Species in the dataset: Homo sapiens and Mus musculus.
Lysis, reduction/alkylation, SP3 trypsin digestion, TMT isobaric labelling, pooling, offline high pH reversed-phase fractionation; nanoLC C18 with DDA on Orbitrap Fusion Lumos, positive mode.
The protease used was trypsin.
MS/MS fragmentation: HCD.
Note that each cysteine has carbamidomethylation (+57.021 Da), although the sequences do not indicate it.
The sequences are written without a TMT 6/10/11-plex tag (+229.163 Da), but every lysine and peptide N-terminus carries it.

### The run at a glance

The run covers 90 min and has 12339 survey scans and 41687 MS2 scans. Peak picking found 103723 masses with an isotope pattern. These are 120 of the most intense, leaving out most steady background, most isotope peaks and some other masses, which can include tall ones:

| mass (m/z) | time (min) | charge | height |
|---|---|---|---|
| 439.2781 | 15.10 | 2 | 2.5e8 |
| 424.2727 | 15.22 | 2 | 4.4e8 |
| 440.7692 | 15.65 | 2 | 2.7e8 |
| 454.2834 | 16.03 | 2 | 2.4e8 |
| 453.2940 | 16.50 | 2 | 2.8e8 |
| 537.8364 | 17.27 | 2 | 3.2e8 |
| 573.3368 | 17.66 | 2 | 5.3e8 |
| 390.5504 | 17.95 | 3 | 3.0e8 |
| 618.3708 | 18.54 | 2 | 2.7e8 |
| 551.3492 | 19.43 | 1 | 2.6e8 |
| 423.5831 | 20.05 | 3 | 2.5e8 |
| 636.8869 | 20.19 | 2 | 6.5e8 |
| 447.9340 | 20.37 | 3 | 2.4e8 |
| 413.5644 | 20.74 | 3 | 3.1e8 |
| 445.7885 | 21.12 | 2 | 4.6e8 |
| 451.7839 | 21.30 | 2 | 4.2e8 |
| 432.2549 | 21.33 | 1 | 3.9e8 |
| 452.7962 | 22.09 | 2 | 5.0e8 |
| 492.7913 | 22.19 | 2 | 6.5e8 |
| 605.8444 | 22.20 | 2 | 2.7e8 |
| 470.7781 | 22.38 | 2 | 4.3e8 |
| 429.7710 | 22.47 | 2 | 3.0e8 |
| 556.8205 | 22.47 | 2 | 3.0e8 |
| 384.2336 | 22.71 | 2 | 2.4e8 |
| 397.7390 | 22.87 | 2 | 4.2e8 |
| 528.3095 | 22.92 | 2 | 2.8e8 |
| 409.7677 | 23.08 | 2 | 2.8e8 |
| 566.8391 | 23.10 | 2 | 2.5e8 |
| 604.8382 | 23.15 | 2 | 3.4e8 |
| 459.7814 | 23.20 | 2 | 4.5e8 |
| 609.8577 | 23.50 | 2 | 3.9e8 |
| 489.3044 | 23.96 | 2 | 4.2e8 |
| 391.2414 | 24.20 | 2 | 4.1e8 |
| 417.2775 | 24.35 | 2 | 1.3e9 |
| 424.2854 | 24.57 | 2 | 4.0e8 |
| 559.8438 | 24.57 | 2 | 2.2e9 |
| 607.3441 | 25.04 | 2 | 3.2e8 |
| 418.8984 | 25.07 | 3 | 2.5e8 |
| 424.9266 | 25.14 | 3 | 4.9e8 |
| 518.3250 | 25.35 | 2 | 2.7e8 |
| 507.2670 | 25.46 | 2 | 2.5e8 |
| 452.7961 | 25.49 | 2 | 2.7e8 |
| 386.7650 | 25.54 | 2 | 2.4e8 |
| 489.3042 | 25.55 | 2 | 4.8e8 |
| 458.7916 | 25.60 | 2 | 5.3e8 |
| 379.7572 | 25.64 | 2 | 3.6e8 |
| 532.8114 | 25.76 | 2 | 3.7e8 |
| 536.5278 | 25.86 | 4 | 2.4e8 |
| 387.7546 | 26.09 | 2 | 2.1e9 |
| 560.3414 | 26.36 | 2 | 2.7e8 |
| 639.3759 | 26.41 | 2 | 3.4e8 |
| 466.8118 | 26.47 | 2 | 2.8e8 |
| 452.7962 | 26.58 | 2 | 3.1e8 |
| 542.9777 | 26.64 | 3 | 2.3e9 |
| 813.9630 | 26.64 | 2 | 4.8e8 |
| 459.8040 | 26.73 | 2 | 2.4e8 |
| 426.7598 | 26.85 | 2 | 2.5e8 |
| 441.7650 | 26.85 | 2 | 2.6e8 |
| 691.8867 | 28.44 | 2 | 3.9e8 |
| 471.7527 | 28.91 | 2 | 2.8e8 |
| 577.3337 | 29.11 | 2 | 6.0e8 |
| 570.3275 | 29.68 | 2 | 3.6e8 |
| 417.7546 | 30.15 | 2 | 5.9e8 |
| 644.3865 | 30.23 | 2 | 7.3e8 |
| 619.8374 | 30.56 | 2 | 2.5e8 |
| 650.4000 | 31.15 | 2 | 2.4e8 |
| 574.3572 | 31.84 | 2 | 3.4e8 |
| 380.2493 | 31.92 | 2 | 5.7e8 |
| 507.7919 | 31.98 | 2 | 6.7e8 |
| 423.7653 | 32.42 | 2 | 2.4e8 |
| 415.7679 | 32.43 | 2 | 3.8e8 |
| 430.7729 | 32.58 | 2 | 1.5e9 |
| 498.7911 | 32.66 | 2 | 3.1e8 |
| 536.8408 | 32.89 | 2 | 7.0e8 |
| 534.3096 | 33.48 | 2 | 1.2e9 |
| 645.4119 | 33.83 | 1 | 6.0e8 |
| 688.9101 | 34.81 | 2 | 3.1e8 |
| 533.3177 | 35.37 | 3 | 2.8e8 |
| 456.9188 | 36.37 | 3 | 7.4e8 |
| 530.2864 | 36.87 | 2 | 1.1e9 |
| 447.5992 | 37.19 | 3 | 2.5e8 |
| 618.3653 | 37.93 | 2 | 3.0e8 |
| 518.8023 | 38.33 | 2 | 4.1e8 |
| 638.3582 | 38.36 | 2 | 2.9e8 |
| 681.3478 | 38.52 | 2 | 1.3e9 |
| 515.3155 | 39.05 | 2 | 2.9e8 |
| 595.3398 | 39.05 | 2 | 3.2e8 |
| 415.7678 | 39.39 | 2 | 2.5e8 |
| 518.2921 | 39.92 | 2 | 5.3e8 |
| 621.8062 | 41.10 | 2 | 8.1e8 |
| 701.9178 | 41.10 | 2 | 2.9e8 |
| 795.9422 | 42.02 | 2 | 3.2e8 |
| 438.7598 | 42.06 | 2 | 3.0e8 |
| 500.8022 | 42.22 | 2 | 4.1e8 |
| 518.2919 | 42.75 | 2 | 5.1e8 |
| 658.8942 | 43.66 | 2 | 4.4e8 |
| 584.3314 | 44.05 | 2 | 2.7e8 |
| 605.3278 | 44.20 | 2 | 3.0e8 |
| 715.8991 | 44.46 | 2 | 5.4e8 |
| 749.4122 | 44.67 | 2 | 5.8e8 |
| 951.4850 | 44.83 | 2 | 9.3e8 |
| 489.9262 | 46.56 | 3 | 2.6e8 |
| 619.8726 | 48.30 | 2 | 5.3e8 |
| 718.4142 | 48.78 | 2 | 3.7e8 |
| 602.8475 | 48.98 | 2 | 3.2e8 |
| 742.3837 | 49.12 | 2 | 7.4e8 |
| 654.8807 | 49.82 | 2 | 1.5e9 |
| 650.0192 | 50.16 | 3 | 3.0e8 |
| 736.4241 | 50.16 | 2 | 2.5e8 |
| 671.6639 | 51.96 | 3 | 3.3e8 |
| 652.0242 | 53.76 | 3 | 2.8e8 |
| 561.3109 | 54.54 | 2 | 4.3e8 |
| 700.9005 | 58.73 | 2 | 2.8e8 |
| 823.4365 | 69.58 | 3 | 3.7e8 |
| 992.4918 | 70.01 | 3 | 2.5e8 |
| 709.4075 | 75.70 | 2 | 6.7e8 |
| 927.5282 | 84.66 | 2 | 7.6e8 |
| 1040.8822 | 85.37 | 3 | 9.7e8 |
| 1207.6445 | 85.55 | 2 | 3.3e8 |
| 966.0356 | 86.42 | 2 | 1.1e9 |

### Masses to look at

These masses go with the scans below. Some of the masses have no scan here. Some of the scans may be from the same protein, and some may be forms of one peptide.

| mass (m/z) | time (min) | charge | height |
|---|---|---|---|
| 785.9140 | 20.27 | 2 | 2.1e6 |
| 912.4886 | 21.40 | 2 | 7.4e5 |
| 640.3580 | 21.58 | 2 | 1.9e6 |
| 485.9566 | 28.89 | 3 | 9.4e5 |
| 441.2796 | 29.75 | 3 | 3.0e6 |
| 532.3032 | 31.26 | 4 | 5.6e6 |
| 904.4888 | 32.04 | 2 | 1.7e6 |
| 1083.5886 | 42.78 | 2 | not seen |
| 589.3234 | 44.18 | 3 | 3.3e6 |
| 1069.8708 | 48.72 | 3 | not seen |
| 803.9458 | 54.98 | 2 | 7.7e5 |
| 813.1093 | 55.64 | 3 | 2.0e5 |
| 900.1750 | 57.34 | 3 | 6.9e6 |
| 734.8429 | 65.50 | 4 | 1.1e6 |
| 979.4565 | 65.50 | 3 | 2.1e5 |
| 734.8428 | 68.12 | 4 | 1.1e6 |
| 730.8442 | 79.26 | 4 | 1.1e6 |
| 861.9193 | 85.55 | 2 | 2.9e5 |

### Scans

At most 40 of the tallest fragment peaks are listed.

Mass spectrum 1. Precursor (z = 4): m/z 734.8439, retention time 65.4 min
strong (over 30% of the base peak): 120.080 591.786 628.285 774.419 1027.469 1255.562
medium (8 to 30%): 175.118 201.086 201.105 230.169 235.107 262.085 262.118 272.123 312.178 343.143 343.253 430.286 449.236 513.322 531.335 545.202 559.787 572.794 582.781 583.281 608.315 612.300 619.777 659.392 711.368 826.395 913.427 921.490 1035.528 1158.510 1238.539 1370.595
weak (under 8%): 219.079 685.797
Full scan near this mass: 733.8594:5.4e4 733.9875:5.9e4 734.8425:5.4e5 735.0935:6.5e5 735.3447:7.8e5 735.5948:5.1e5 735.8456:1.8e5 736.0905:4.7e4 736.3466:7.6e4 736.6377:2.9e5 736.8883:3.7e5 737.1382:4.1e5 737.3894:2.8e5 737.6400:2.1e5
Proposed peptides:
#1 LSTQDFNM(+15.99)AAEIDPMNSDVYHHR	0.99
Protein: Mitochondrial import receptor subunit TOM70 (Tomm70, Q9CZW5)
Identified fragments: 120.080 [immonium F], 175.118 [y1], 201.086 [internal AE], 219.079 [internal M(+15.99)A], 230.169 [whole tag], 262.085 [internal NM(+15.99)], 262.118 [internal FN], 272.123 [internal AAE], 312.178 [y2], 343.143 [internal PMN], 343.253 [b1], 430.286 [b2], 449.236 [y3], 513.322 [b3-H2O], 531.335 [b3], 545.202 [internal PMNSD], 612.300 [y4], 619.777 [y10-NH3²⁺], 628.285 [y10²⁺], 659.392 [b4], 685.797 [y11²⁺], 711.368 [y5], 774.419 [b5], 826.395 [y6], 913.427 [y7], 921.490 [b6], 1027.469 [y8], 1035.528 [b7], 1158.510 [y9], 1238.539 [y10-NH3], 1255.562 [y10], 1370.595 [y11]

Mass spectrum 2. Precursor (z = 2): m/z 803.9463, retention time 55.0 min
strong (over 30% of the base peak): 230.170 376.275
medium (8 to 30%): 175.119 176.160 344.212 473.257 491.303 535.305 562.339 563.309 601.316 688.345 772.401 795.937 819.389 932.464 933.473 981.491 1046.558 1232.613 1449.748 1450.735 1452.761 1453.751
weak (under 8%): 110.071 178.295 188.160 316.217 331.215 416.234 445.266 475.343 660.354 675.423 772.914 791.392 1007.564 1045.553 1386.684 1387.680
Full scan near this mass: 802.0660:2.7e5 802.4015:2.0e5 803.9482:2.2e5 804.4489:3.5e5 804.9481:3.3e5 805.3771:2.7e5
Proposed peptides:
#1 NEQSMLLADK	0.99
Protein: Mitochondrial import receptor subunit TOM70 (Tomm70, Q9CZW5)
Identified fragments: 230.170 [whole tag], 316.217 [a1], 344.212 [b1], 376.275 [y1], 473.257 [b2], 491.303 [y2], 562.339 [y3], 601.316 [b3], 660.354 [a4], 675.423 [y4], 688.345 [b4], 791.392 [a5], 819.389 [b5], 932.464 [b6], 1045.553 [b7]

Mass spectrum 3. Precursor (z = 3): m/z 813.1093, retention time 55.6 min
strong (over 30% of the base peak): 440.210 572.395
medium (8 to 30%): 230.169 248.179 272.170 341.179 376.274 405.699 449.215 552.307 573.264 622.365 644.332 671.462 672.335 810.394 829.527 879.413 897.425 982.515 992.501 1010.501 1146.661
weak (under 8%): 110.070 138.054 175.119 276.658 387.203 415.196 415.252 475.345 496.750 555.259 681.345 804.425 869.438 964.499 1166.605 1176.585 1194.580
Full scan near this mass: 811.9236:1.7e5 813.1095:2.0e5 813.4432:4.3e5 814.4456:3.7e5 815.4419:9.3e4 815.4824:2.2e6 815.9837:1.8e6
Proposed peptides:
#1 AGGHEESIPSPPGYSAVPVK	0.99
Protein: Ribosomal RNA-processing protein 7 homolog A (Rrp7a, Q9D1C9)
Identified fragments: 110.070 [immonium H], 230.169 [whole tag], 276.658 [b4²⁺], 341.179 [b5²⁺], 376.274 [y1], 405.699 [b6²⁺], 415.196 [internal PPGY], 415.252 [b3], 440.210 [b7-H2O²⁺], 449.215 [b7²⁺], 475.345 [y2], 496.750 [b8-H2O²⁺], 552.307 [b4], 572.395 [y3], 573.264 [internal PPGYSA], 622.365 [y10²⁺], 671.462 [y4], 681.345 [b5], 810.394 [b6], 829.527 [y6], 879.413 [b7-H2O], 897.425 [b7], 982.515 [a8], 992.501 [b8-H2O], 1010.501 [b8], 1146.661 [y9], 1176.585 [b10-H2O], 1194.580 [b10]

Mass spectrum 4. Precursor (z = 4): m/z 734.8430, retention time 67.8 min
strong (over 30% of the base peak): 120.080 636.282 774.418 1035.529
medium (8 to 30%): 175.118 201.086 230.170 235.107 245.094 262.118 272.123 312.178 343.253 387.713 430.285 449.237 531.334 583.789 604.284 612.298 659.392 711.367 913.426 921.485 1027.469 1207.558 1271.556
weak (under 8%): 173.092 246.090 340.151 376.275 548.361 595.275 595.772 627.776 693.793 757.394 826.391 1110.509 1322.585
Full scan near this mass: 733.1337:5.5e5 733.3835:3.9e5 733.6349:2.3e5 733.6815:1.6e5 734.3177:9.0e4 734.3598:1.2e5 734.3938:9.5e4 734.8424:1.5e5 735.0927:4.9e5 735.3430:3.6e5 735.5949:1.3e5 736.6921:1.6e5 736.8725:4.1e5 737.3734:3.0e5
The same precursor as scan 1, but 2 min later. A modification may sit on another residue here, which would move the fragments between the two sites. Shared peaks include that scan's y1, y2, y3, y4, y5, y6, y7 and y8.
Proposed peptides:
#1 LSTQDFNMAAEIDPM(+15.99)NSDVYHHR	0.90
#2 LSTQDFNMAAEIDP(+15.99)MNSDVYHHR	0.10
The site of the modification is ambiguous.
Protein: Mitochondrial import receptor subunit TOM70 (Tomm70, Q9CZW5)
Identified fragments (top candidate): 120.080 [immonium F], 173.092 [internal AE-CO], 175.118 [y1], 201.086 [internal AE], 230.170 [whole tag], 245.094 [internal PM(+15.99)], 246.090 [internal NM], 262.118 [internal FN], 272.123 [internal AAE], 312.178 [y2], 343.253 [b1], 430.285 [b2], 449.237 [y3], 531.334 [b3], 595.275 [y4-NH3], 604.284 [y10-CH4SO²⁺], 612.298 [y4], 636.282 [y10²⁺], 659.392 [b4], 693.793 [y11²⁺], 711.367 [y5], 757.394 [b5-NH3], 774.418 [b5], 826.391 [y6], 913.426 [y7], 921.485 [b6], 1027.469 [y8], 1035.529 [b7], 1110.509 [y9-CH4SO], 1207.558 [y10-CH4SO], 1271.556 [y10], 1322.585 [y11-CH4SO]

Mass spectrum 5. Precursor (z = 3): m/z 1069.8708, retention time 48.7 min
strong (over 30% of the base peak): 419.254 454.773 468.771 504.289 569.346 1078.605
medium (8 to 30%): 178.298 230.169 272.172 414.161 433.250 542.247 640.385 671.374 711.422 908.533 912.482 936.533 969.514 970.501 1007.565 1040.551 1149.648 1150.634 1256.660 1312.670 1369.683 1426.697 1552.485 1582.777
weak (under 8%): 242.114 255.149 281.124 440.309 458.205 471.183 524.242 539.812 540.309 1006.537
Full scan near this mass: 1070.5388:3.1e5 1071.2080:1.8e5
Proposed peptides:
#1 PIEAAM(+15.99)AAAAAPGSGNGVGGGGGTAGPGSGAGTLPR	0.70
#2 PIEAAMAAAAAP(+15.99)GSGNGVGGGGGTAGPGSGAGTLPR	0.20
The site of the modification is ambiguous.
Protein: Mitochondrial import receptor subunit TOM70 (Tomm70, Q9CZW5)
Identified fragments (top candidate): 230.169 [whole tag], 242.114 [internal PGS], 255.149 [y2-NH3], 272.172 [y2], 440.309 [b2], 569.346 [b3], 640.385 [b4], 671.374 [y7], 711.422 [b5], 912.482 [y10], 936.533 [b8-CH4SO], 969.514 [y11], 1007.565 [b9-CH4SO], 1040.551 [y12], 1078.605 [b10-CH4SO], 1149.648 [b11-CH4SO], 1312.670 [y16], 1369.683 [y17], 1426.697 [y18], 1582.777 [y20]

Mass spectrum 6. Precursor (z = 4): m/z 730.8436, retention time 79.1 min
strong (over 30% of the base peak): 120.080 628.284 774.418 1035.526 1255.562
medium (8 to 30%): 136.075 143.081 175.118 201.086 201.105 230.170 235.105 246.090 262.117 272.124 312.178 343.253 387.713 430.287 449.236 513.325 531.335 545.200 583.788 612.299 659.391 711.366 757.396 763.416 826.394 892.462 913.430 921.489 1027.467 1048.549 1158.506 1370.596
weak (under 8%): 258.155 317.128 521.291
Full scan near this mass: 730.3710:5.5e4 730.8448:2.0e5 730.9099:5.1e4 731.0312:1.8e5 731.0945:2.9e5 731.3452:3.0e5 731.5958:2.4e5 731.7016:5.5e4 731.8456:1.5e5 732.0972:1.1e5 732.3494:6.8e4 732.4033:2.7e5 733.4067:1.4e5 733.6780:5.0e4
Compared with scan 4, this peptide measures about 16.00 Da lighter. Shared peaks include that scan's y1, y2, y3, y4, y5, y6, y7 and y8. Moved by the same mass, divided by the ion's charge: scan 4's y10 to 1255.562, y10²⁺ to 628.284.
Proposed peptides:
#1 LSTQDFNMAAEIDPMNSDVYHHR	0.99
Protein: Mitochondrial import receptor subunit TOM70 (Tomm70, Q9CZW5)
Identified fragments: 120.080 [immonium F], 136.075 [immonium Y], 143.081 [internal AA], 175.118 [y1], 201.086 [internal AE], 230.170 [whole tag], 246.090 [internal NM], 262.117 [internal FN], 272.124 [internal AAE], 312.178 [y2], 317.128 [internal NMA], 343.253 [b1], 430.287 [b2], 449.236 [y3], 513.325 [b3-H2O], 531.335 [b3], 545.200 [internal PMNSD], 612.299 [y4], 628.284 [y10²⁺], 659.391 [b4], 711.366 [y5], 757.396 [b5-NH3], 774.418 [b5], 826.394 [y6], 913.430 [y7], 921.489 [b6], 1027.467 [y8], 1035.526 [b7], 1158.506 [y9], 1255.562 [y10], 1370.596 [y11]

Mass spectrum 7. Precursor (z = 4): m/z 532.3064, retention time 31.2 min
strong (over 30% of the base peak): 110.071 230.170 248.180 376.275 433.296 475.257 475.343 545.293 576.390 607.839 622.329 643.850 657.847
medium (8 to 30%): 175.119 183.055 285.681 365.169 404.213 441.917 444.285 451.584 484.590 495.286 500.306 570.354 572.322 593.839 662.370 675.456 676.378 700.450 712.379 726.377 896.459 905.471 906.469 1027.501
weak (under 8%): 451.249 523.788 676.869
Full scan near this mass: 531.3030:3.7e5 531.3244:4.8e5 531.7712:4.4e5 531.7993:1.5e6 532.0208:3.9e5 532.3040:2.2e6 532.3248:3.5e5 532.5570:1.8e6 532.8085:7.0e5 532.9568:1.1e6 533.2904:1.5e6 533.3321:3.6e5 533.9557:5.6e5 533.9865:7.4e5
Proposed peptides:
#1 HDLETAMHVKEK picked at isotope +1	0.40
#2 VEGLFLTFSGGNVTVK	0.05
Another sequence also explains some of the peaks.
Protein: CAP-Gly domain-containing linker protein 2 (CLIP2, Q9UDT6, Homo sapiens), if the peptide is right
Identified fragments (top candidate): 110.071 [immonium H], 230.170 [whole tag], 376.275 [y1], 404.213 [b5-H2O²⁺], 896.459 [b6], 1027.501 [b7]

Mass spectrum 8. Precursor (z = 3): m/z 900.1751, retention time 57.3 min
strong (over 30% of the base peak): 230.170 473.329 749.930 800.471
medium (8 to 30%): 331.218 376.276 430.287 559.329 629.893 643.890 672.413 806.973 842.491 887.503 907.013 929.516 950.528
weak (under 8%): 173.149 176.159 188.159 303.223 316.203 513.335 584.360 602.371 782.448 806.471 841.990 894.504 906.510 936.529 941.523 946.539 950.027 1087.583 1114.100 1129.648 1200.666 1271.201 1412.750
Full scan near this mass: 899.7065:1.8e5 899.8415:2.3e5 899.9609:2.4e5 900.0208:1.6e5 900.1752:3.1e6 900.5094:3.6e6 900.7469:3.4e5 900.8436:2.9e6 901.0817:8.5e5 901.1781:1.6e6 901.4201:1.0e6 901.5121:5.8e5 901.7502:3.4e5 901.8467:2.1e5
Proposed peptides:
#1 TVELQEKPDLAESPTEPK	0.99
Protein: Ribosomal RNA-processing protein 7 homolog A (Rrp7a, Q9D1C9)
Identified fragments: 230.170 [whole tag], 303.223 [a1], 331.218 [b1], 376.276 [y1], 430.287 [b2], 473.329 [y2], 559.329 [b3], 584.360 [y3-H2O], 602.371 [y3], 643.890 [b7²⁺], 672.413 [b4], 749.930 [b9²⁺], 800.471 [b5], 806.471 [b10²⁺], 806.973 [b10²⁺+i], 841.990 [b11²⁺], 842.491 [b11²⁺+i], 887.503 [y6], 894.504 [prec-NH3³⁺], 906.510 [b12²⁺], 907.013 [b12²⁺+i], 929.516 [b6], 950.027 [b13²⁺], 950.528 [b13²⁺+i], 1087.583 [y8], 1200.666 [y9], 1412.750 [y11]

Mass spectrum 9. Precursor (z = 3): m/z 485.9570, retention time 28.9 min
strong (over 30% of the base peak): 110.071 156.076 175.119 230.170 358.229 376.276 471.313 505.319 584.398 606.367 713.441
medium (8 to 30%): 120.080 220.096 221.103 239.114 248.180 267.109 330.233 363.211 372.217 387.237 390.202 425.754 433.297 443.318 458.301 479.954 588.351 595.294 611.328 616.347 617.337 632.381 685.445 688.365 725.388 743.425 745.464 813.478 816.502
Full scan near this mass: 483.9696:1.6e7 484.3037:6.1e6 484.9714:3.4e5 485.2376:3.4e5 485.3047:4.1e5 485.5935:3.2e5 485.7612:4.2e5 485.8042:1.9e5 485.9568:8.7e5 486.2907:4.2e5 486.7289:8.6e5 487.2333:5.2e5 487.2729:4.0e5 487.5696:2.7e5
Proposed peptides:
#1 QIIEHTEK	0.99
Protein: Diacylglycerol kinase delta (Dgkd, E9PUQ8)
Identified fragments: 110.071 [immonium H], 221.103 [internal HT-H2O], 230.170 [whole tag], 239.114 [internal HT], 267.109 [internal EH], 330.233 [a1], 358.229 [b1], 363.211 [y4-H2O²⁺], 372.217 [y4²⁺], 376.276 [y1], 425.754 [b5²⁺], 443.318 [a2], 471.313 [b2], 479.954 [prec-H2O³⁺], 505.319 [y2], 584.398 [b3], 588.351 [y3-H2O], 606.367 [y3], 685.445 [a4], 713.441 [b4], 743.425 [y4]

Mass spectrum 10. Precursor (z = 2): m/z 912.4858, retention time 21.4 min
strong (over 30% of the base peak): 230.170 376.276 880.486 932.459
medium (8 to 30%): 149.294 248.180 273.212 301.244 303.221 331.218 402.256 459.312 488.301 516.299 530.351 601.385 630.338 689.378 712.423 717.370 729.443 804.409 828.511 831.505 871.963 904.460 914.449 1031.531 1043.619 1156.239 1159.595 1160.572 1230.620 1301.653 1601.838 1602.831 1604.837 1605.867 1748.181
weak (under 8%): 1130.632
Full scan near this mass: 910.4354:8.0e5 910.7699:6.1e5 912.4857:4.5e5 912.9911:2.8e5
Proposed peptides:
#1 TANNSSQVQAAM(+15.99)K	0.99
Protein: Mitochondrial import receptor subunit TOM70 (Tomm70, Q9CZW5)
Identified fragments: 230.170 [whole tag], 303.221 [a1], 331.218 [b1], 376.276 [y1], 402.256 [b2], 459.312 [y2-CH4SO], 488.301 [a3], 516.299 [b3], 530.351 [y3-CH4SO], 601.385 [y4-CH4SO], 630.338 [b4], 689.378 [a5], 717.370 [b5], 729.443 [y5-CH4SO], 804.409 [b6], 828.511 [y6-CH4SO], 880.486 [prec-CH4SO²⁺], 914.449 [b7-H2O], 932.459 [b7], 1031.531 [b8], 1130.632 [y9-CH4SO], 1159.595 [b9], 1230.620 [b10], 1301.653 [b11]

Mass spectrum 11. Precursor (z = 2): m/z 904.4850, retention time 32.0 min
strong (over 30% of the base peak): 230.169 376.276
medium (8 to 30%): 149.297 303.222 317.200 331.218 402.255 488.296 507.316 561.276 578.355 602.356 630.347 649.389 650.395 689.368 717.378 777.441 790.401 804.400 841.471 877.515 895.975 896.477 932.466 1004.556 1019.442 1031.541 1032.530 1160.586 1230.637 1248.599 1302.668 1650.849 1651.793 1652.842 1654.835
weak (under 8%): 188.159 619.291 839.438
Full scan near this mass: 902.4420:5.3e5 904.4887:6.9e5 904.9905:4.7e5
Compared with scan 10, the neutral mass is about 16.00 Da lighter. Shared peaks include that scan's b2, b4, b5, b6, b7, b8, b10 and y1.
Proposed peptides:
#1 TANNSSQVQAAMK	0.90
Protein: Mitochondrial import receptor subunit TOM70 (Tomm70, Q9CZW5)
Identified fragments: 230.169 [whole tag], 303.222 [a1], 331.218 [b1], 376.276 [y1], 402.255 [b2], 488.296 [a3], 507.316 [y2], 578.355 [y3], 630.347 [b4], 649.389 [y4], 717.378 [b5], 777.441 [y5], 804.400 [b6], 895.975 [prec-NH3²⁺], 896.477 [prec-NH3²⁺+i], 932.466 [b7], 1004.556 [y7], 1031.541 [b8], 1230.637 [b10]

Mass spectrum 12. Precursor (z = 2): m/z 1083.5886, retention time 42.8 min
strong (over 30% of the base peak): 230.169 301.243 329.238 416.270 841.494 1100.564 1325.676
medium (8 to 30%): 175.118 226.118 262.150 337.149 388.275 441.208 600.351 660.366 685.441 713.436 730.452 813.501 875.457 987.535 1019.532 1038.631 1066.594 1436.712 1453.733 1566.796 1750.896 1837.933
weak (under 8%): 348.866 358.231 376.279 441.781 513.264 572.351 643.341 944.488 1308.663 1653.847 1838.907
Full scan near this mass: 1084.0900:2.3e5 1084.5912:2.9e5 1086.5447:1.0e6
Proposed peptides:
#1 VSPSIQPQPQSQPTSLSR	0.99
Protein: Tensin-1 (Tns1, E9Q0S6)
Identified fragments: 175.118 [y1], 226.118 [internal QP], 230.169 [whole tag], 262.150 [y2], 301.243 [a1], 329.238 [b1], 388.275 [a2], 416.270 [b2], 441.208 [internal QPQS], 600.351 [b4], 643.341 [y6-NH3], 660.366 [y6], 685.441 [a5], 713.436 [b5], 813.501 [a6], 841.494 [b6], 875.457 [y8], 1066.594 [b8], 1100.564 [y10], 1325.676 [y12], 1436.712 [y13-NH3], 1453.733 [y13], 1653.847 [y15], 1750.896 [y16], 1837.933 [y17]

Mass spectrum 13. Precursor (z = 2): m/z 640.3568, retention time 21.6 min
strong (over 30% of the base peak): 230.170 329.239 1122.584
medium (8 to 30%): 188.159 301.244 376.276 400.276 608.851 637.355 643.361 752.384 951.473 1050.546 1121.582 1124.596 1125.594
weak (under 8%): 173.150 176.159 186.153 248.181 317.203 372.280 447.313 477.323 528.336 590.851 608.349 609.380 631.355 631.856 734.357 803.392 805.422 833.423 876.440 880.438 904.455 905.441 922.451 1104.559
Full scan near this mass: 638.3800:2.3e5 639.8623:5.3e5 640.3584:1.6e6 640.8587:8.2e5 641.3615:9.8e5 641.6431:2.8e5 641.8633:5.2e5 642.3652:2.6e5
Proposed peptides:
#1 VAQDCTK	0.99
Protein: Mitochondrial import receptor subunit TOM70 (Tomm70, Q9CZW5)
Identified fragments: 230.170 [whole tag], 301.244 [a1], 329.239 [b1], 372.280 [a2], 376.276 [y1], 400.276 [b2], 477.323 [y2], 528.336 [b3], 631.355 [prec-H2O²⁺], 631.856 [prec-H2O²⁺+i], 637.355 [y3], 643.361 [b4], 752.384 [y4], 803.392 [b5], 880.438 [y5], 951.473 [y6]

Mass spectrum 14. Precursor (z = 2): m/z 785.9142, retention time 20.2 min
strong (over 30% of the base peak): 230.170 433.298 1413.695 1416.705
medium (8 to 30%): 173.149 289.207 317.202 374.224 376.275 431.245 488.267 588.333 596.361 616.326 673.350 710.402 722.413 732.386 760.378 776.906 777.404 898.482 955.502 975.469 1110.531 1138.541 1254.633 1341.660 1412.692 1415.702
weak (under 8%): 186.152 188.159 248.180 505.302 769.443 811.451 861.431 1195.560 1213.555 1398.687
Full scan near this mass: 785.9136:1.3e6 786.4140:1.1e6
Proposed peptides:
#1 DDRFPDYGK	0.90
Protein: Tensin-1 (Tns1, E9Q0S6) (or a close relative)
Identified fragments: 230.170 [whole tag], 317.202 [a1], 376.275 [y1], 433.298 [y2], 588.333 [a3], 596.361 [y3], 616.326 [b3], 776.906 [prec-H2O²⁺], 777.404 [prec-NH3²⁺], 955.502 [y6], 975.469 [b6], 1138.541 [b7], 1195.560 [b8]

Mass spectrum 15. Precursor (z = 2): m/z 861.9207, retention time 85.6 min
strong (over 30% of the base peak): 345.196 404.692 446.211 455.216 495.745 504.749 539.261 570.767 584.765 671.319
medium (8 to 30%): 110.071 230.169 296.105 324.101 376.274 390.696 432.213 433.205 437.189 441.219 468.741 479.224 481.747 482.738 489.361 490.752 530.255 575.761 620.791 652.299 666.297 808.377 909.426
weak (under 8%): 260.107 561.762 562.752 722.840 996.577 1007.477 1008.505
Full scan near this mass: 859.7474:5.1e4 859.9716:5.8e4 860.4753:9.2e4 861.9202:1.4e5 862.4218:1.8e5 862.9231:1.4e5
Proposed peptides: no reliable match

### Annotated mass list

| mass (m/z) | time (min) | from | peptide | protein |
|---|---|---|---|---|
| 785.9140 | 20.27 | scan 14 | DDRFPDYGK | Tns1 (or a close relative) |
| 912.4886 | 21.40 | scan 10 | TANNSSQVQAAM(+15.99)K | Tomm70 |
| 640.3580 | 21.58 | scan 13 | VAQDCTK | Tomm70 |
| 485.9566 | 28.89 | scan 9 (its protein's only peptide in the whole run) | QIIEHTEK | Dgkd (rests on one peptide) |
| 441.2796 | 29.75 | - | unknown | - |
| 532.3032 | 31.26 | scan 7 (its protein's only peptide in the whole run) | HDLETAMHVKEK picked at isotope +1 (only a guess) | CLIP2, if the peptide is right (rests on one peptide) |
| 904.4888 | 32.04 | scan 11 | TANNSSQVQAAMK | Tomm70 |
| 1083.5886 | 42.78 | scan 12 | VSPSIQPQPQSQPTSLSR | Tns1 |
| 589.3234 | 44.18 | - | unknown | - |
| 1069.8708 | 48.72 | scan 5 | PIEAAM(+15.99)AAAAAPGSGNGVGGGGGTAGPGSGAGTLPR (site uncertain) | Tomm70 |
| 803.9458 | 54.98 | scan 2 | NEQSMLLADK | Tomm70 |
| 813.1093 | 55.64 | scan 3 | AGGHEESIPSPPGYSAVPVK | Rrp7a |
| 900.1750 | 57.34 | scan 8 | TVELQEKPDLAESPTEPK | Rrp7a |
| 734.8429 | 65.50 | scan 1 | LSTQDFNM(+15.99)AAEIDPMNSDVYHHR | Tomm70 |
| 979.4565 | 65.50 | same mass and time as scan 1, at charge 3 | LSTQDFNM(+15.99)AAEIDPMNSDVYHHR | Tomm70 |
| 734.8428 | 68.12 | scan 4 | LSTQDFNMAAEIDPM(+15.99)NSDVYHHR (site uncertain) | Tomm70 |
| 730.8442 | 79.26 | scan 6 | LSTQDFNMAAEIDPMNSDVYHHR | Tomm70 |
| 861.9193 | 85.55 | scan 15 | unknown | - |

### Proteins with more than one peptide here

- Scans 1, 2, 4, 5, 6, 10, 11 and 13: 5 peptides of Mitochondrial import receptor subunit TOM70 (Tomm70, Q9CZW5). These scans cover residues 6-41, 175-181, 224-233, 388-410 and 454-466 of its 611 residues.
- Scans 3 and 8: 2 peptides of Ribosomal RNA-processing protein 7 homolog A (Rrp7a, Q9D1C9). These scans cover residues 10-29 and 87-104 of its 280 residues.
- Scans 12 and 14: 2 peptides of Tensin-1 (Tns1, E9Q0S6). These scans cover residues 153-170 and 462-470 of its 1888 residues. 1 of the peptides could also come from a close relative.